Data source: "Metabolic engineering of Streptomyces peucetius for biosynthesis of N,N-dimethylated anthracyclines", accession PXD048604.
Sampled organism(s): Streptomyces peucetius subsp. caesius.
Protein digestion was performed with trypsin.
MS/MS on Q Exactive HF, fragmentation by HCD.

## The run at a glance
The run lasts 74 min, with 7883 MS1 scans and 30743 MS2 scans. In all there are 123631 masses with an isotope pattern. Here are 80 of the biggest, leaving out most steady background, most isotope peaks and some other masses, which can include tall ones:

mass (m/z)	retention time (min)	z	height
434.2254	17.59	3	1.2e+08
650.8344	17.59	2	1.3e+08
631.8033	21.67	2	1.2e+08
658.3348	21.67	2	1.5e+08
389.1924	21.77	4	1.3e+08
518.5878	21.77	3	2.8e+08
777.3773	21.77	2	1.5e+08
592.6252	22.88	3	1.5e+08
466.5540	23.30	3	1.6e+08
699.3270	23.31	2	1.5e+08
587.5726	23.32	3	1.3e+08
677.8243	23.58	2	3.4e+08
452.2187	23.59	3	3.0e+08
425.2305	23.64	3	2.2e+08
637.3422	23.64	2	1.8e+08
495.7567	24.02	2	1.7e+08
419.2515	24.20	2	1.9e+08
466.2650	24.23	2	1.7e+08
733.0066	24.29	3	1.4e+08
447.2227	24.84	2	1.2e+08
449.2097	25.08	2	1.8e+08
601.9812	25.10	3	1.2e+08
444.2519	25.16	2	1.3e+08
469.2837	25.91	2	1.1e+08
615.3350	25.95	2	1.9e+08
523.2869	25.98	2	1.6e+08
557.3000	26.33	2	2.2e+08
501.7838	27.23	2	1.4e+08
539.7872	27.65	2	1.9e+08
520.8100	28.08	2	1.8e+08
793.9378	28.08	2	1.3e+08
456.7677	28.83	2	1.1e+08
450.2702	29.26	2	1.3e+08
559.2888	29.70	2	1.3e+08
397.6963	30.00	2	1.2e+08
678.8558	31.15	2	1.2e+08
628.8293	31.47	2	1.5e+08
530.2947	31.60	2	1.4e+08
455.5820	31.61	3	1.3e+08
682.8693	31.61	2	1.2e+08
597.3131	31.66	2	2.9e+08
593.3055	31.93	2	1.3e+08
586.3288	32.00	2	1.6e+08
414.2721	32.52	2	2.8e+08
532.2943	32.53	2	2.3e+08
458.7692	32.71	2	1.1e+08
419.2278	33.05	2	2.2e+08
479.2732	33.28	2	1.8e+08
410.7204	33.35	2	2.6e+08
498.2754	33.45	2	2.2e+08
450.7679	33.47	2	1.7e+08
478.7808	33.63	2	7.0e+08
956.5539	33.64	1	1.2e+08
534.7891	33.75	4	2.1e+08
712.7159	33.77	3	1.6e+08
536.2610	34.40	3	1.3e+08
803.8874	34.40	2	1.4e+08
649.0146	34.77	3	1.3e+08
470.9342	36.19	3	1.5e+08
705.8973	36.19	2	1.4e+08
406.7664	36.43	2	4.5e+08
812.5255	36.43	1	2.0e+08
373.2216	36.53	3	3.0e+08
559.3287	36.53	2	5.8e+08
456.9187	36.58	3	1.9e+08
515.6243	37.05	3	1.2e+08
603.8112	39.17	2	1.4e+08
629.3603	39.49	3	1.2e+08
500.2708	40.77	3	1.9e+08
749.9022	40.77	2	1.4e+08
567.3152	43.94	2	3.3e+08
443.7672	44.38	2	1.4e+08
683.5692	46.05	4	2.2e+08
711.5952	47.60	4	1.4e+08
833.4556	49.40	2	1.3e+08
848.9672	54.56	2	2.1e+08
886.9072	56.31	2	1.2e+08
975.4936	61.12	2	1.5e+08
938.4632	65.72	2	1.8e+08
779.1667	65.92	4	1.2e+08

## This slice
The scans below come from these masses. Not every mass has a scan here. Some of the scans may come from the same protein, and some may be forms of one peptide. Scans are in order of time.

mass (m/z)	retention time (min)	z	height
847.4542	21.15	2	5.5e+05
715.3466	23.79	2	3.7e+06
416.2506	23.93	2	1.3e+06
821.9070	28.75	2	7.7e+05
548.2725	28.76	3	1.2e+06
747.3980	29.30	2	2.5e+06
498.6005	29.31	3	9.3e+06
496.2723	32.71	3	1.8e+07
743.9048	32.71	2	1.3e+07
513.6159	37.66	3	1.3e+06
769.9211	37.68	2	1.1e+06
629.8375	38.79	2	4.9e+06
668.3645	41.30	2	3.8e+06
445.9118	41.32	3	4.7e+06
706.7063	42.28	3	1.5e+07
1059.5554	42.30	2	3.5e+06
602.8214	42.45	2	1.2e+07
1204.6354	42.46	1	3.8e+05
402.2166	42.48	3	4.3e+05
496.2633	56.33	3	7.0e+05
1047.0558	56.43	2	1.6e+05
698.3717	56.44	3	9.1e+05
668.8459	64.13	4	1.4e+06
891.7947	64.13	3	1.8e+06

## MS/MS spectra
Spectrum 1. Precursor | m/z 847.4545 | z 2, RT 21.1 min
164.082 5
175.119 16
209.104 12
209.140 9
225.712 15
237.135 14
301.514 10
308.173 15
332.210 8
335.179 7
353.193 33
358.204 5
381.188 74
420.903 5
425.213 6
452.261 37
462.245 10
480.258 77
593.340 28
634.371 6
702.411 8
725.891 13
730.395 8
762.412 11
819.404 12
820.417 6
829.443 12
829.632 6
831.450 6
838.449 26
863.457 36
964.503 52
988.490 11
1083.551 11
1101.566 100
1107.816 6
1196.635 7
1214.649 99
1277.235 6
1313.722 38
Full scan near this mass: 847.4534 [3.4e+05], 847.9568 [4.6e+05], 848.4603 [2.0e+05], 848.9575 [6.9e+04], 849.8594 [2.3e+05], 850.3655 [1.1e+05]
Possible identities:
1) ATAHVLHTTGTATGTVR: 99%
Source protein: PhzF family phenazine biosynthesis protein (OGH68_05525, A0ABY6I4Q1)
Assigned peaks:
164.082 5 ?
175.119 16 y1
209.104 12 internal AH
209.140 9 internal HV-CO
225.712 15 ?
237.135 14 internal HV
301.514 10 ?
308.173 15 internal AHV
332.210 8 ?
335.179 7 ?
353.193 33 a4
358.204 5 y3-NH3
381.188 74 b4
420.903 5 ?
425.213 6 ?
452.261 37 a5
462.245 10 b5-H2O
480.258 77 b5
593.340 28 b6
634.371 6 ?
702.411 8 ?
725.891 13 y14++
730.395 8 b7
762.412 11 y8
819.404 12 ?
820.417 6 ?
829.443 12 ?
829.632 6 ?
831.450 6 b8
838.449 26 precursor-H2O++
863.457 36 y9
964.503 52 y10
988.490 11 ?
1083.551 11 y11-H2O
1101.566 100 y11
1107.816 6 ?
1196.635 7 y12-H2O
1214.649 99 y12
1277.235 6 ?
1313.722 38 y13

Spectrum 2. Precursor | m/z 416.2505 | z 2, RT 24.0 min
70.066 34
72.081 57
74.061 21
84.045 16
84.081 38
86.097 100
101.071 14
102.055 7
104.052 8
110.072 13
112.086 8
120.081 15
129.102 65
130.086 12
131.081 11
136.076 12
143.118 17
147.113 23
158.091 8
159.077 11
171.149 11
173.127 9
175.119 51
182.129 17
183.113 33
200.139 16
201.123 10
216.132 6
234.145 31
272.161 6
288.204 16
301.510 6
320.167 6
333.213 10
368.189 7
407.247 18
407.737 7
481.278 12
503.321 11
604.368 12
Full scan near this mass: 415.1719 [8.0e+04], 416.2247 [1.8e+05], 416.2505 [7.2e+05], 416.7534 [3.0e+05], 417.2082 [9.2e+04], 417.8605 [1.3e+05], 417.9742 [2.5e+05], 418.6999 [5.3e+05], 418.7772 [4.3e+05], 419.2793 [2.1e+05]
Possible identities:
1) QVTGLVSK: 99%
Source protein: 1-deoxy-D-xylulose-5-phosphate synthase (dxs, A0ABY6ILQ8)
Assigned peaks:
70.066 34 ?
72.081 57 imm. V
74.061 21 imm. T
84.045 16 imm. Q-NH3
84.081 38 imm. K-NH3
86.097 100 imm. L/I
101.071 14 a1
102.055 7 ?
104.052 8 ?
110.072 13 ?
112.086 8 ?
120.081 15 ?
129.102 65 y1-H2O
130.086 12 y1-NH3
131.081 11 internal TG-CO
136.076 12 ?
143.118 17 ?
147.113 23 y1
158.091 8 ?
159.077 11 internal TG
171.149 11 ?
173.127 9 internal VT-CO
175.119 51 ?
182.129 17 ?
183.113 33 internal VT-H2O
200.139 16 a2
201.123 10 internal VT
216.132 6 y2-H2O
234.145 31 y2
272.161 6 internal TGL
288.204 16 ?
301.510 6 ?
320.167 6 ?
333.213 10 y3
368.189 7 b4-H2O
407.247 18 precursor-H2O++
407.737 7 precursor-NH3++
481.278 12 b5-H2O
503.321 11 y5
604.368 12 y6

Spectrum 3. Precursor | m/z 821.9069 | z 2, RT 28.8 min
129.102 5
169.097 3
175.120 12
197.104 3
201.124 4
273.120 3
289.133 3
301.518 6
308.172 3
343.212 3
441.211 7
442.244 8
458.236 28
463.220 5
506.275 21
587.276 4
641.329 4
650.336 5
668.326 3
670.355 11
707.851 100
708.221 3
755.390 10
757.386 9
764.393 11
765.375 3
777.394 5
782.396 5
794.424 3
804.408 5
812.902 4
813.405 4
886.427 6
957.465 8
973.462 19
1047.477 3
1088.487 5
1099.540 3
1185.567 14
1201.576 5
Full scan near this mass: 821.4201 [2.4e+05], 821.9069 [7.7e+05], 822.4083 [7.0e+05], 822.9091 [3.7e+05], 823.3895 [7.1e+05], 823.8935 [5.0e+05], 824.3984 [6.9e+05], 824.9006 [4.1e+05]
Possible identities:
1) LDGRIDSEAVEPARD: 99%
Source protein: 1-deoxy-D-xylulose-5-phosphate synthase (dxs, A0ABY6ILQ8)
Assigned peaks:
129.102 5 ?
169.097 3 internal PA
175.120 12 ?
197.104 3 ?
201.124 4 a2
273.120 3 y2-NH3
289.133 3 ?
301.518 6 ?
308.172 3 ?
343.212 3 ?
441.211 7 y4-NH3
442.244 8 b4
458.236 28 y4
463.220 5 ?
506.275 21 ?
587.276 4 y5
641.329 4 ?
650.336 5 ?
668.326 3 ?
670.355 11 b6
707.851 100 y13++
708.221 3 ?
755.390 10 b14++
757.386 9 b7
764.393 11 ?
765.375 3 ?
777.394 5 ?
782.396 5 ?
794.424 3 ?
804.408 5 ?
812.902 4 precursor-H2O++
813.405 4 precursor-H2O++ M+1
886.427 6 b8
957.465 8 b9
973.462 19 y9
1047.477 3 ?
1088.487 5 y10
1099.540 3 ?
1185.567 14 b11
1201.576 5 y11

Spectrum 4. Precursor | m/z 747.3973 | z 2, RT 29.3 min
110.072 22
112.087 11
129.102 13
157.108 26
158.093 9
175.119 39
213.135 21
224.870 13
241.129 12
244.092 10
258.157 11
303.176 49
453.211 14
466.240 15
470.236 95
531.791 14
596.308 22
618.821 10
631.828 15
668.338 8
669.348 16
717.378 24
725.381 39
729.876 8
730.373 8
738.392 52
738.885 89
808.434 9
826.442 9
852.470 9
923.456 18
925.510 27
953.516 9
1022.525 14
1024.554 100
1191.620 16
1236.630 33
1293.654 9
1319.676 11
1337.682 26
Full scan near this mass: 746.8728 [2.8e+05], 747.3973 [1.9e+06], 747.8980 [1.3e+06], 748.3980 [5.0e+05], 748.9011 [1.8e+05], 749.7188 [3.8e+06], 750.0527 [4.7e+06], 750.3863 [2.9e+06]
Possible identities:
1) RTPDATALVHEAGR: 99%
Assigned peaks:
110.072 22 imm. H
112.087 11 imm. R-NH3
129.102 13 ?
157.108 26 y1-H2O
158.093 9 y1-NH3
175.119 39 y1
213.135 21 ?
224.870 13 ?
241.129 12 b2-NH3
244.092 10 ?
258.157 11 b2
303.176 49 y3
453.211 14 b4-NH3
466.240 15 ?
470.236 95 b4
531.791 14 b10++
596.308 22 b11++
618.821 10 y12++
631.828 15 b12++
668.338 8 ?
669.348 16 y13++
717.378 24 ?
725.381 39 ?
729.876 8 ?
730.373 8 ?
738.392 52 precursor-H2O++
738.885 89 precursor-NH3++
808.434 9 b8-H2O
826.442 9 b8
852.470 9 y8
923.456 18 ?
925.510 27 b9
953.516 9 y9
1022.525 14 ?
1024.554 100 y10
1191.620 16 b11
1236.630 33 y12
1293.654 9 ?
1319.676 11 b13
1337.682 26 y13

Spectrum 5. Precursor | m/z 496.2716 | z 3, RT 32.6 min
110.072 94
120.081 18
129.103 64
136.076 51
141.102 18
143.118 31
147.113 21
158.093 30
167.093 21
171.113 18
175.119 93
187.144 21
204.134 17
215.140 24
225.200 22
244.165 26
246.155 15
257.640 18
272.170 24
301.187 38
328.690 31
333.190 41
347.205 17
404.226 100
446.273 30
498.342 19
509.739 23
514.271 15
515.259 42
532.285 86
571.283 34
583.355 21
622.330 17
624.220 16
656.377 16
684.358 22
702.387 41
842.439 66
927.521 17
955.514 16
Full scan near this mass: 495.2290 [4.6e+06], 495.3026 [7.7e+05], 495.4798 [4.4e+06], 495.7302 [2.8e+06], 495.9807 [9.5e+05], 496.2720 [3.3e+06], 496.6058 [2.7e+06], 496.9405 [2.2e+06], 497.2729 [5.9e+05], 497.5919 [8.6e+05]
Possible identities:
1) LGRDELTGLQASAR: 99%
Source protein: PhzF family phenazine biosynthesis protein (OGH68_05525, A0ABY6I4Q1)
Assigned peaks:
110.072 94 ?
120.081 18 ?
129.103 64 ?
136.076 51 ?
141.102 18 ?
143.118 31 a2
147.113 21 ?
158.093 30 y1-NH3
167.093 21 ?
171.113 18 b2
175.119 93 y1
187.144 21 internal LT-CO
204.134 17 ?
215.140 24 internal LT
225.200 22 ?
244.165 26 ?
246.155 15 y2
257.640 18 y5-H2O++
272.170 24 ?
301.187 38 ?
328.690 31 ?
333.190 41 y3
347.205 17 ?
404.226 100 y4
446.273 30 ?
498.342 19 ?
509.739 23 ?
514.271 15 y5-H2O
515.259 42 y5-NH3
532.285 86 y5
571.283 34 b5
583.355 21 ?
622.330 17 ?
624.220 16 ?
656.377 16 a6
684.358 22 b6
702.387 41 y7
842.439 66 b8
927.521 17 a9
955.514 16 b9

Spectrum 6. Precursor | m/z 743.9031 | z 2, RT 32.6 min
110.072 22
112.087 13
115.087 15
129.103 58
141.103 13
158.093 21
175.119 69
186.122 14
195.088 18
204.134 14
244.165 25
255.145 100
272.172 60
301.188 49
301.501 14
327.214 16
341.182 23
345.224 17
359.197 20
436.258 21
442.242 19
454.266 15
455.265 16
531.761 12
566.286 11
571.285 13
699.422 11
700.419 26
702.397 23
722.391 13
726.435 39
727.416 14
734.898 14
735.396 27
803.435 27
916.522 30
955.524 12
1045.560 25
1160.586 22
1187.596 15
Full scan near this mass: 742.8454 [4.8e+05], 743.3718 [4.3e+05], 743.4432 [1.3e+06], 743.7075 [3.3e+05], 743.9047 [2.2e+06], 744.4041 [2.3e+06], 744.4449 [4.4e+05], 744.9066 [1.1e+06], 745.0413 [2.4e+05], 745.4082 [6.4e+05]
Same neutral mass as scan 5, at another charge and at about the same time. Recurring here: that scan's b5, b9, y1 and y7.
Possible identities:
1) LGRDELTGLQASAR: 99%
Source protein: PhzF family phenazine biosynthesis protein (OGH68_05525, A0ABY6I4Q1)
Assigned peaks:
110.072 22 ?
112.087 13 imm. R-NH3
115.087 15 ?
129.103 58 ?
141.103 13 ?
158.093 21 y1-NH3
175.119 69 y1
186.122 14 ?
195.088 18 ?
204.134 14 ?
244.165 25 ?
255.145 100 ?
272.172 60 ?
301.188 49 ?
301.501 14 ?
327.214 16 b3
341.182 23 ?
345.224 17 ?
359.197 20 ?
436.258 21 ?
442.242 19 b4
454.266 15 ?
455.265 16 ?
531.761 12 ?
566.286 11 ?
571.285 13 b5
699.422 11 ?
700.419 26 ?
702.397 23 y7
722.391 13 ?
726.435 39 ?
727.416 14 ?
734.898 14 precursor-H2O++
735.396 27 precursor-NH3++
803.435 27 y8
916.522 30 y9
955.524 12 b9
1045.560 25 y10
1160.586 22 y11
1187.596 15 ?

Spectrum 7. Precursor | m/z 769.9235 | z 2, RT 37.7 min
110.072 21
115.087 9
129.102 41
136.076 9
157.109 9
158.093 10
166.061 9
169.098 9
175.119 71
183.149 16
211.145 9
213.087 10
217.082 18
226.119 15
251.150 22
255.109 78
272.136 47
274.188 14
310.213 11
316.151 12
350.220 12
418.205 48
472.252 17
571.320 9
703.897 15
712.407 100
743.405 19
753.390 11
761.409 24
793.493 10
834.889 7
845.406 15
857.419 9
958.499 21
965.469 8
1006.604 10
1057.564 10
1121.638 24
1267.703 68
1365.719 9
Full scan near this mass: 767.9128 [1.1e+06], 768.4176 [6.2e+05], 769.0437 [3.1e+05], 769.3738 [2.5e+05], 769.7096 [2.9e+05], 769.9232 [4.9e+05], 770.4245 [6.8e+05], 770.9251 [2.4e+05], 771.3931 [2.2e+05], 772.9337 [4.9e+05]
Possible identities:
1) DRPLVIVVNDNER: 99%
Source protein: 1-deoxy-D-xylulose-5-phosphate synthase (dxs, A0ABY6ILQ8)
Assigned peaks:
110.072 21 ?
115.087 9 ?
129.102 41 ?
136.076 9 ?
157.109 9 y1-H2O
158.093 10 y1-NH3
166.061 9 ?
169.098 9 ?
175.119 71 y1
183.149 16 internal PL-CO
211.145 9 internal PL
213.087 10 ?
217.082 18 ?
226.119 15 ?
251.150 22 ?
255.109 78 b2-NH3
272.136 47 b2
274.188 14 ?
310.213 11 internal PLV
316.151 12 ?
350.220 12 ?
418.205 48 y3
472.252 17 ?
571.320 9 ?
703.897 15 y12-NH3++
712.407 100 y12++
743.405 19 ?
753.390 11 ?
761.409 24 precursor-NH3++
793.493 10 b7
834.889 7 ?
845.406 15 y7
857.419 9 ?
958.499 21 y8
965.469 8 ?
1006.604 10 b9
1057.564 10 y9
1121.638 24 b10
1267.703 68 y11
1365.719 9 ?

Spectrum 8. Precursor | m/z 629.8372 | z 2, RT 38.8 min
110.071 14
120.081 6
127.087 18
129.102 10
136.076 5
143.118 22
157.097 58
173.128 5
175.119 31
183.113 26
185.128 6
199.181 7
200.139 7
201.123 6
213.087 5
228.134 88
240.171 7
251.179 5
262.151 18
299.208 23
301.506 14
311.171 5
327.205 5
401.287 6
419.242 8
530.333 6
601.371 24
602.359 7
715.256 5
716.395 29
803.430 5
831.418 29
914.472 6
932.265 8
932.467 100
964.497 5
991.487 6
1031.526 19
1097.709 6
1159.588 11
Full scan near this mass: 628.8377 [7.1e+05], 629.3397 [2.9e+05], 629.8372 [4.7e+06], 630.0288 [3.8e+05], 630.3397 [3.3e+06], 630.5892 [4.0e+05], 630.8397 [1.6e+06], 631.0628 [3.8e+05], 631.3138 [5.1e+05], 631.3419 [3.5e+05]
Possible identities:
1) VGAVTDDAEILR: 99%
Source protein: Molybdopterin molybdenumtransferase (OGH68_14995, A0ABY6I9M8)
Assigned peaks:
110.071 14 ?
120.081 6 ?
127.087 18 ?
129.102 10 a2
136.076 5 ?
143.118 22 ?
157.097 58 b2
173.128 5 internal VT-CO
175.119 31 y1
183.113 26 internal VT-H2O
185.128 6 ?
199.181 7 ?
200.139 7 a3
201.123 6 internal VT
213.087 5 ?
228.134 88 b3
240.171 7 ?
251.179 5 ?
262.151 18 ?
299.208 23 a4
301.506 14 ?
311.171 5 ?
327.205 5 b4
401.287 6 y3
419.242 8 ?
530.333 6 y4
601.371 24 y5
602.359 7 ?
715.256 5 ?
716.395 29 y6
803.430 5 ?
831.418 29 y7
914.472 6 ?
932.265 8 ?
932.467 100 y8
964.497 5 ?
991.487 6 ?
1031.526 19 y9
1097.709 6 ?
1159.588 11 y11

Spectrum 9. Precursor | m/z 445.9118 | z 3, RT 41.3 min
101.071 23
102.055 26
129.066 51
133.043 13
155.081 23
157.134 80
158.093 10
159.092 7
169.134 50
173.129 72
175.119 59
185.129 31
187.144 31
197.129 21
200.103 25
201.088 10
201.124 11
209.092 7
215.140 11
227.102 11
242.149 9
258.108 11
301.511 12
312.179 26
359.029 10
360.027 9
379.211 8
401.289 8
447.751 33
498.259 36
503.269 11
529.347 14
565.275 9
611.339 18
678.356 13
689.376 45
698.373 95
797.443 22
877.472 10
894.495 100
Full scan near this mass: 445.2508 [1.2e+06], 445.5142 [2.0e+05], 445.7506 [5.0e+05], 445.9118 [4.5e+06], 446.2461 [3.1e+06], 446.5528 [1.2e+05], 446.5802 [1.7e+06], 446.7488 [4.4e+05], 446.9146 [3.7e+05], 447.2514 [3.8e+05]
Possible identities:
1) LAGAEPVSLWHR: 99%
Assigned peaks:
101.071 23 internal AG-CO
102.055 26 imm. E
129.066 51 internal AG
133.043 13 ?
155.081 23 ?
157.134 80 a2
158.093 10 y1-NH3
159.092 7 imm. W
169.134 50 internal PV-CO
173.129 72 internal SL-CO
175.119 59 y1
185.129 31 b2
187.144 31 ?
197.129 21 internal PV
200.103 25 internal AGA
201.088 10 internal AE
201.124 11 internal SL
209.092 7 internal EP-H2O
215.140 11 ?
227.102 11 internal EP
242.149 9 b3
258.108 11 internal GAE
301.511 12 ?
312.179 26 y2
359.029 10 ?
360.027 9 ?
379.211 8 ?
401.289 8 ?
447.751 33 y7++
498.259 36 y3
503.269 11 y8-H2O++
529.347 14 ?
565.275 9 ?
611.339 18 y4
678.356 13 ?
689.376 45 ?
698.373 95 y5
797.443 22 y6
877.472 10 y7-NH3
894.495 100 y7

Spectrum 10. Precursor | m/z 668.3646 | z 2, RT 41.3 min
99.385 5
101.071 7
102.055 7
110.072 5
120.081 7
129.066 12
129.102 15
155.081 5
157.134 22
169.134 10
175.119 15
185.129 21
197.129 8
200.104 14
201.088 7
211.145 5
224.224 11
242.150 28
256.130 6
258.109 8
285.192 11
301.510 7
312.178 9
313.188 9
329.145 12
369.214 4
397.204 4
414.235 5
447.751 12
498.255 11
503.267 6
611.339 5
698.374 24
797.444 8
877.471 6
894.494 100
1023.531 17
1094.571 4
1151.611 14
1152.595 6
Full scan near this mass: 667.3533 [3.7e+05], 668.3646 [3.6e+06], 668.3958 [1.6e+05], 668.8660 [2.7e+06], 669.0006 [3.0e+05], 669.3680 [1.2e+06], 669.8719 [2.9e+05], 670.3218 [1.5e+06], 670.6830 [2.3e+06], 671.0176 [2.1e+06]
The same neutral mass as scan 9, at another charge and at about the same time. Shared peaks include that scan's y1, y2, y3, y4, y5, y6, y7 and y7++.
Possible identities:
1) LAGAEPVSLWHR: 99%
Assigned peaks:
99.385 5 ?
101.071 7 internal AG-CO
102.055 7 imm. E
110.072 5 imm. H
120.081 7 ?
129.066 12 internal AG
129.102 15 ?
155.081 5 ?
157.134 22 a2
169.134 10 internal PV-CO
175.119 15 y1
185.129 21 b2
197.129 8 internal PV
200.104 14 internal AGA
201.088 7 internal AE
211.145 5 ?
224.224 11 ?
242.150 28 b3
256.130 6 ?
258.109 8 internal GAE
285.192 11 a4
301.510 7 ?
312.178 9 y2
313.188 9 b4
329.145 12 internal AGAE
369.214 4 ?
397.204 4 ?
414.235 5 ?
447.751 12 y7++
498.255 11 y3
503.267 6 y8-H2O++
611.339 5 y4
698.374 24 y5
797.444 8 y6
877.471 6 y7-NH3
894.494 100 y7
1023.531 17 y8
1094.571 4 y9
1151.611 14 ?
1152.595 6 ?

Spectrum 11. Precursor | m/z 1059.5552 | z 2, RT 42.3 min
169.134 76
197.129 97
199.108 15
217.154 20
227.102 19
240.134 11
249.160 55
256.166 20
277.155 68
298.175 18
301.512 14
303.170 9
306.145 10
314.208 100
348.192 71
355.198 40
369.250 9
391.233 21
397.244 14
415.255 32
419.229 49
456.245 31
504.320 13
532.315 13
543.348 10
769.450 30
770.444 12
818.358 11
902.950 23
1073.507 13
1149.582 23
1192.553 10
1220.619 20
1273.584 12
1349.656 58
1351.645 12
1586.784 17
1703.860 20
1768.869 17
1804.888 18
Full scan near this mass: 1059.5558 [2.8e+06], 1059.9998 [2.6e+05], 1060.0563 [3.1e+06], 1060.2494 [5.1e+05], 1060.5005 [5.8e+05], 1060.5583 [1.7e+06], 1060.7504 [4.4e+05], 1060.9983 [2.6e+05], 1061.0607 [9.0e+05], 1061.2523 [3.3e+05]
Possible identities:
1) YLAALSDSEKAAEPEKTPVV: 99%
Assigned peaks:
169.134 76 internal PV-CO
197.129 97 internal PV
199.108 15 internal TP
217.154 20 y2
227.102 19 internal EP
240.134 11 ?
249.160 55 a2
256.166 20 internal LAA
277.155 68 b2
298.175 18 internal TPV
301.512 14 ?
303.170 9 ?
306.145 10 ?
314.208 100 y3
348.192 71 b3
355.198 40 internal PEK
369.250 9 internal LAAL
391.233 21 a4
397.244 14 y4-H2O
415.255 32 y4
419.229 49 b4
456.245 31 internal PEKT
504.320 13 a5
532.315 13 b5
543.348 10 y5
769.450 30 y7
770.444 12 ?
818.358 11 ?
902.950 23 b17++
1073.507 13 ?
1149.582 23 b11
1192.553 10 ?
1220.619 20 b12
1273.584 12 ?
1349.656 58 b13
1351.645 12 ?
1586.784 17 y15
1703.860 20 b16
1768.869 17 ?
1804.888 18 b17

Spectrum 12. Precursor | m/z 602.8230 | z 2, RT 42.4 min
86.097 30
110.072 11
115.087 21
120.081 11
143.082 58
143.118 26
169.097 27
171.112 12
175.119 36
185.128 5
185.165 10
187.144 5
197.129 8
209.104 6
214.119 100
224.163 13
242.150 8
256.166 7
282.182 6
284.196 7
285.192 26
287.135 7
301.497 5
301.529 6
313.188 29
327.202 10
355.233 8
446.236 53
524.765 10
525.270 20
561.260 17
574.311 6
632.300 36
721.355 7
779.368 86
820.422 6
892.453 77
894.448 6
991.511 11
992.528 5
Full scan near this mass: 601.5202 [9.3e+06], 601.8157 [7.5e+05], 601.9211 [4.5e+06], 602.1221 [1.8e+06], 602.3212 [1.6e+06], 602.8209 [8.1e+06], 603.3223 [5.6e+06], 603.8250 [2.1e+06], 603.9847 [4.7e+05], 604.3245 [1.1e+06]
Possible identities:
1) AAAVLFADAAER: 99%
Source protein: NAD(P)H-binding protein (OGH68_21605, A0ABY6I9W7)
Assigned peaks:
86.097 30 imm. L/I
110.072 11 ?
115.087 21 a2
120.081 11 imm. F
143.082 58 b2
143.118 26 internal AV-CO
169.097 27 ?
171.112 12 internal AV
175.119 36 y1
185.128 5 ?
185.165 10 ?
187.144 5 ?
197.129 8 ?
209.104 6 ?
214.119 100 b3
224.163 13 ?
242.150 8 internal AAV
256.166 7 ?
282.182 6 ?
284.196 7 internal AVL
285.192 26 a4
287.135 7 y2-NH3
301.497 5 ?
301.529 6 ?
313.188 29 b4
327.202 10 ?
355.233 8 internal AAVL
446.236 53 y4
524.765 10 ?
525.270 20 ?
561.260 17 y5
574.311 6 ?
632.300 36 y6
721.355 7 ?
779.368 86 y7
820.422 6 ?
892.453 77 y8
894.448 6 ?
991.511 11 ?
992.528 5 ?

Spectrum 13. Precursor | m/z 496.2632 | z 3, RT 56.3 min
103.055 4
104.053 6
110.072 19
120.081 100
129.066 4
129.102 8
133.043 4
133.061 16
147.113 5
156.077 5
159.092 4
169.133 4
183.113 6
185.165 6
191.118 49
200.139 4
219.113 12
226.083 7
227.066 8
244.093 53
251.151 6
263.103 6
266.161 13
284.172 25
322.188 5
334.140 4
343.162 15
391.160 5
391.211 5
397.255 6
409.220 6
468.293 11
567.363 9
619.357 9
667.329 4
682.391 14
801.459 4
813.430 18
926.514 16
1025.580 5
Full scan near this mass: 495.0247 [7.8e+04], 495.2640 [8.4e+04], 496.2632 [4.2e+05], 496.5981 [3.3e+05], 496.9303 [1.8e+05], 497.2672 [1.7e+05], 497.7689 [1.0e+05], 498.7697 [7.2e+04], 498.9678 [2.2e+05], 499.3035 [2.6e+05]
Possible identities:
1) AFDQVLMDVALHK: 99%
Source protein: 1-deoxy-D-xylulose-5-phosphate synthase (dxs, A0ABY6ILQ8)
Assigned peaks:
103.055 4 ?
104.053 6 imm. M
110.072 19 imm. H
120.081 100 imm. F
129.066 4 ?
129.102 8 y1-H2O
133.043 4 ?
133.061 16 ?
147.113 5 y1
156.077 5 ?
159.092 4 ?
169.133 4 ?
183.113 6 ?
185.165 6 ?
191.118 49 a2
200.139 4 ?
219.113 12 b2
226.083 7 ?
227.066 8 ?
244.093 53 internal DQ
251.151 6 internal LH
263.103 6 internal FD
266.161 13 y2-H2O
284.172 25 y2
322.188 5 internal ALH
334.140 4 b3
343.162 15 internal DQV
391.160 5 internal FDQ
391.211 5 ?
397.255 6 y3
409.220 6 ?
468.293 11 y4
567.363 9 y5
619.357 9 ?
667.329 4 ?
682.391 14 y6
801.459 4 ?
813.430 18 y7
926.514 16 y8
1025.580 5 y9

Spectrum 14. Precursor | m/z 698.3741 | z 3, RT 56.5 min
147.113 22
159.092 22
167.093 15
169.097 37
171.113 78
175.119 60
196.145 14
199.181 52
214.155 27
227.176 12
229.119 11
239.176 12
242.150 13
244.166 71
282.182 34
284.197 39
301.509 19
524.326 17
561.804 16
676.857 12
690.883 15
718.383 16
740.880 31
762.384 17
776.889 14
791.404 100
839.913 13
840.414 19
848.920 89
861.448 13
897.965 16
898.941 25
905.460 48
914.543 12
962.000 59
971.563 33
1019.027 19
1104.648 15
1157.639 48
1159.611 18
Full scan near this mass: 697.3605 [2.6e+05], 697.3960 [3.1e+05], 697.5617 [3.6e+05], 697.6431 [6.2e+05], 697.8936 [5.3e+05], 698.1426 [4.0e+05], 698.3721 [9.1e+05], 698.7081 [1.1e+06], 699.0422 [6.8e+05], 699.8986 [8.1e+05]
Possible identities:
1) AVLIDTGATESAEFFPLRR: 90%
Source protein: MBL fold metallo-hydrolase (OGH68_31430, A0ABY6IEU5)
Assigned peaks:
147.113 22 ?
159.092 22 ?
167.093 15 ?
169.097 37 ?
171.113 78 b2
175.119 60 y1
196.145 14 ?
199.181 52 internal LI-CO
214.155 27 ?
227.176 12 internal LI
229.119 11 internal ID
239.176 12 ?
242.150 13 ?
244.166 71 ?
282.182 34 ?
284.197 39 b3
301.509 19 ?
524.326 17 y4-NH3
561.804 16 y9++
676.857 12 y11++
690.883 15 ?
718.383 16 ?
740.880 31 y13++
762.384 17 ?
776.889 14 ?
791.404 100 y14++
839.913 13 y15-H2O++
840.414 19 y15-H2O++ M+1
848.920 89 y15++
861.448 13 ?
897.965 16 ?
898.941 25 ?
905.460 48 y16++
914.543 12 ?
962.000 59 y17++
971.563 33 ?
1019.027 19 ?
1104.648 15 ?
1157.639 48 ?
1159.611 18 ?

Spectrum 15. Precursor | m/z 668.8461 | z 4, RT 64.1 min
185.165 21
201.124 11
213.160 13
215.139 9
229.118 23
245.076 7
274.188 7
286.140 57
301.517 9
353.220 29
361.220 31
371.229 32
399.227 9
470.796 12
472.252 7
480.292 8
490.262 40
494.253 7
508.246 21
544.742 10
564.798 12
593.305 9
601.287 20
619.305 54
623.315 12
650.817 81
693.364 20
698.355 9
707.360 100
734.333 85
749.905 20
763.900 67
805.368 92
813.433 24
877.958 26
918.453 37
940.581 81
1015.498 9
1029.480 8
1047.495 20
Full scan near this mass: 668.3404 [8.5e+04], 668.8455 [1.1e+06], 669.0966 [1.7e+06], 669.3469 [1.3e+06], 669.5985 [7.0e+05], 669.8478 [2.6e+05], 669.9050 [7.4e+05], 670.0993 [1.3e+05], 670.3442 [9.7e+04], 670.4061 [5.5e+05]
Possible identities:
1) VLSAHDTGPHIGDLLVELADEESVR: 99%
Source protein: PhzF family phenazine biosynthesis protein (OGH68_05525, A0ABY6I4Q1)
Assigned peaks:
185.165 21 a2
201.124 11 internal LS
213.160 13 b2
215.139 9 ?
229.118 23 internal DL
245.076 7 internal DE
274.188 7 y2
286.140 57 internal IGD
301.517 9 ?
353.220 29 b4-H2O
361.220 31 y3
371.229 32 b4
399.227 9 internal IGDL
470.796 12 ?
472.252 7 y4-H2O
480.292 8 ?
490.262 40 y4
494.253 7 ?
508.246 21 ?
544.742 10 ?
564.798 12 b11++
593.305 9 b12++
601.287 20 ?
619.305 54 y5
623.315 12 b6
650.817 81 b13++
693.364 20 ?
698.355 9 b14-H2O++
707.360 100 b14++
734.333 85 y6
749.905 20 ?
763.900 67 b15++
805.368 92 y7
813.433 24 b16++
877.958 26 b17++
918.453 37 y8
940.581 81 ?
1015.498 9 b10
1029.480 8 y9-H2O
1047.495 20 y9

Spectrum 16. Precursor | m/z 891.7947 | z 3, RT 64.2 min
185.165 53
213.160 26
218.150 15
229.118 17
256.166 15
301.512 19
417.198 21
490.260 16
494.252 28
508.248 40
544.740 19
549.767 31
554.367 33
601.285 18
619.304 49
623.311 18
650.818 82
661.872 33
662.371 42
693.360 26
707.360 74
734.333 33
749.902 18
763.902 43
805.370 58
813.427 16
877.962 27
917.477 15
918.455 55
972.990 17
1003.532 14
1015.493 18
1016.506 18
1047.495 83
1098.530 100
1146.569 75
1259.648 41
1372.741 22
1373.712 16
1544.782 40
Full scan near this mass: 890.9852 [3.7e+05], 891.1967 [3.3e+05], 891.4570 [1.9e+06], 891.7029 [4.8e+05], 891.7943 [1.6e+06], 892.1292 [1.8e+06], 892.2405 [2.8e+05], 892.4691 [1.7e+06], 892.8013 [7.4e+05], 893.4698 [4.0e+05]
Possible identities:
1) VLSAHDTGPHIGDLLVELADEESVR as its M+1 isotope: 99%
Source protein: PhzF family phenazine biosynthesis protein (OGH68_05525, A0ABY6I4Q1)
Assigned peaks:
185.165 53 a2
213.160 26 b2
218.150 15 ?
229.118 17 internal DL
256.166 15 ?
301.512 19 ?
417.198 21 ?
490.260 16 y4
494.252 28 ?
508.248 40 b10++
544.740 19 ?
549.767 31 ?
554.367 33 ?
601.285 18 ?
619.304 49 y5
623.311 18 b6
650.818 82 b13++
661.872 33 ?
662.371 42 ?
693.360 26 ?
707.360 74 b14++
734.333 33 y6
749.902 18 ?
763.902 43 b15++
805.370 58 y7
813.427 16 b16++
877.962 27 b17++
917.477 15 ?
918.455 55 y8
972.990 17 ?
1003.532 14 ?
1015.493 18 b10
1016.506 18 ?
1047.495 83 y9
1098.530 100 ?
1146.569 75 y10
1259.648 41 y11
1372.741 22 y12
1373.712 16 ?
1544.782 40 y14

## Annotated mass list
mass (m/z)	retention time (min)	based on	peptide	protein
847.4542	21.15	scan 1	ATAHVLHTTGTATGTVR	PhzF family phenazine biosynthesis protein (A0ABY6I4Q1)
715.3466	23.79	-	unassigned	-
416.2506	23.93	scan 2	QVTGLVSK	dxs
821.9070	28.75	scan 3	LDGRIDSEAVEPARD	dxs
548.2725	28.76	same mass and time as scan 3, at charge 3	LDGRIDSEAVEPARD	dxs
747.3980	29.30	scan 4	RTPDATALVHEAGR	-
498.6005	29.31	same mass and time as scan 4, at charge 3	RTPDATALVHEAGR	-
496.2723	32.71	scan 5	LGRDELTGLQASAR	PhzF family phenazine biosynthesis protein (A0ABY6I4Q1)
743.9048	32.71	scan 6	LGRDELTGLQASAR	PhzF family phenazine biosynthesis protein (A0ABY6I4Q1)
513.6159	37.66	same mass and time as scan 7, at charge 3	DRPLVIVVNDNER	dxs
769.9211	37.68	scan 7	DRPLVIVVNDNER	dxs
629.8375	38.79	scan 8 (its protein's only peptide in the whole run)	VGAVTDDAEILR	Molybdopterin molybdenumtransferase (A0ABY6I9M8) (rests on one peptide)
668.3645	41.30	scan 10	LAGAEPVSLWHR	-
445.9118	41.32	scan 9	LAGAEPVSLWHR	-
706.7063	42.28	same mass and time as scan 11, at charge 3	YLAALSDSEKAAEPEKTPVV	-
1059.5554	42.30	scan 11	YLAALSDSEKAAEPEKTPVV	-
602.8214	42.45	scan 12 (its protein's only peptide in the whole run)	AAAVLFADAAER	NAD(P)H-binding protein (A0ABY6I9W7) (rests on one peptide)
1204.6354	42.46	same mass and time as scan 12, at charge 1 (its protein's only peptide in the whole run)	AAAVLFADAAER	NAD(P)H-binding protein (A0ABY6I9W7) (rests on one peptide)
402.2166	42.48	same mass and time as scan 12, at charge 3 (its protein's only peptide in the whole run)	AAAVLFADAAER	NAD(P)H-binding protein (A0ABY6I9W7) (rests on one peptide)
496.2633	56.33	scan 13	AFDQVLMDVALHK	dxs
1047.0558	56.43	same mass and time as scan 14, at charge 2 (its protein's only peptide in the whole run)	AVLIDTGATESAEFFPLRR	MBL fold metallo-hydrolase (A0ABY6IEU5) (rests on one peptide)
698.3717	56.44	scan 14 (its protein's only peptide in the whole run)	AVLIDTGATESAEFFPLRR	MBL fold metallo-hydrolase (A0ABY6IEU5) (rests on one peptide)
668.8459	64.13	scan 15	VLSAHDTGPHIGDLLVELADEESVR	PhzF family phenazine biosynthesis protein (A0ABY6I4Q1)
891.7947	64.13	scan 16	VLSAHDTGPHIGDLLVELADEESVR as its M+1 isotope	PhzF family phenazine biosynthesis protein (A0ABY6I4Q1)

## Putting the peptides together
- Scans 1, 5, 6, 15 and 16: 3 peptides of PhzF family phenazine biosynthesis protein (OGH68_05525, A0ABY6I4Q1). These scans cover residues 81-97, 141-165 and 229-242 of its 273 residues.
- Scans 2, 3, 7 and 13: 4 peptides of 1-deoxy-D-xylulose-5-phosphate synthase (dxs, A0ABY6ILQ8). These scans cover residues 162-174, 393-405 and 613-635 of its 635 residues.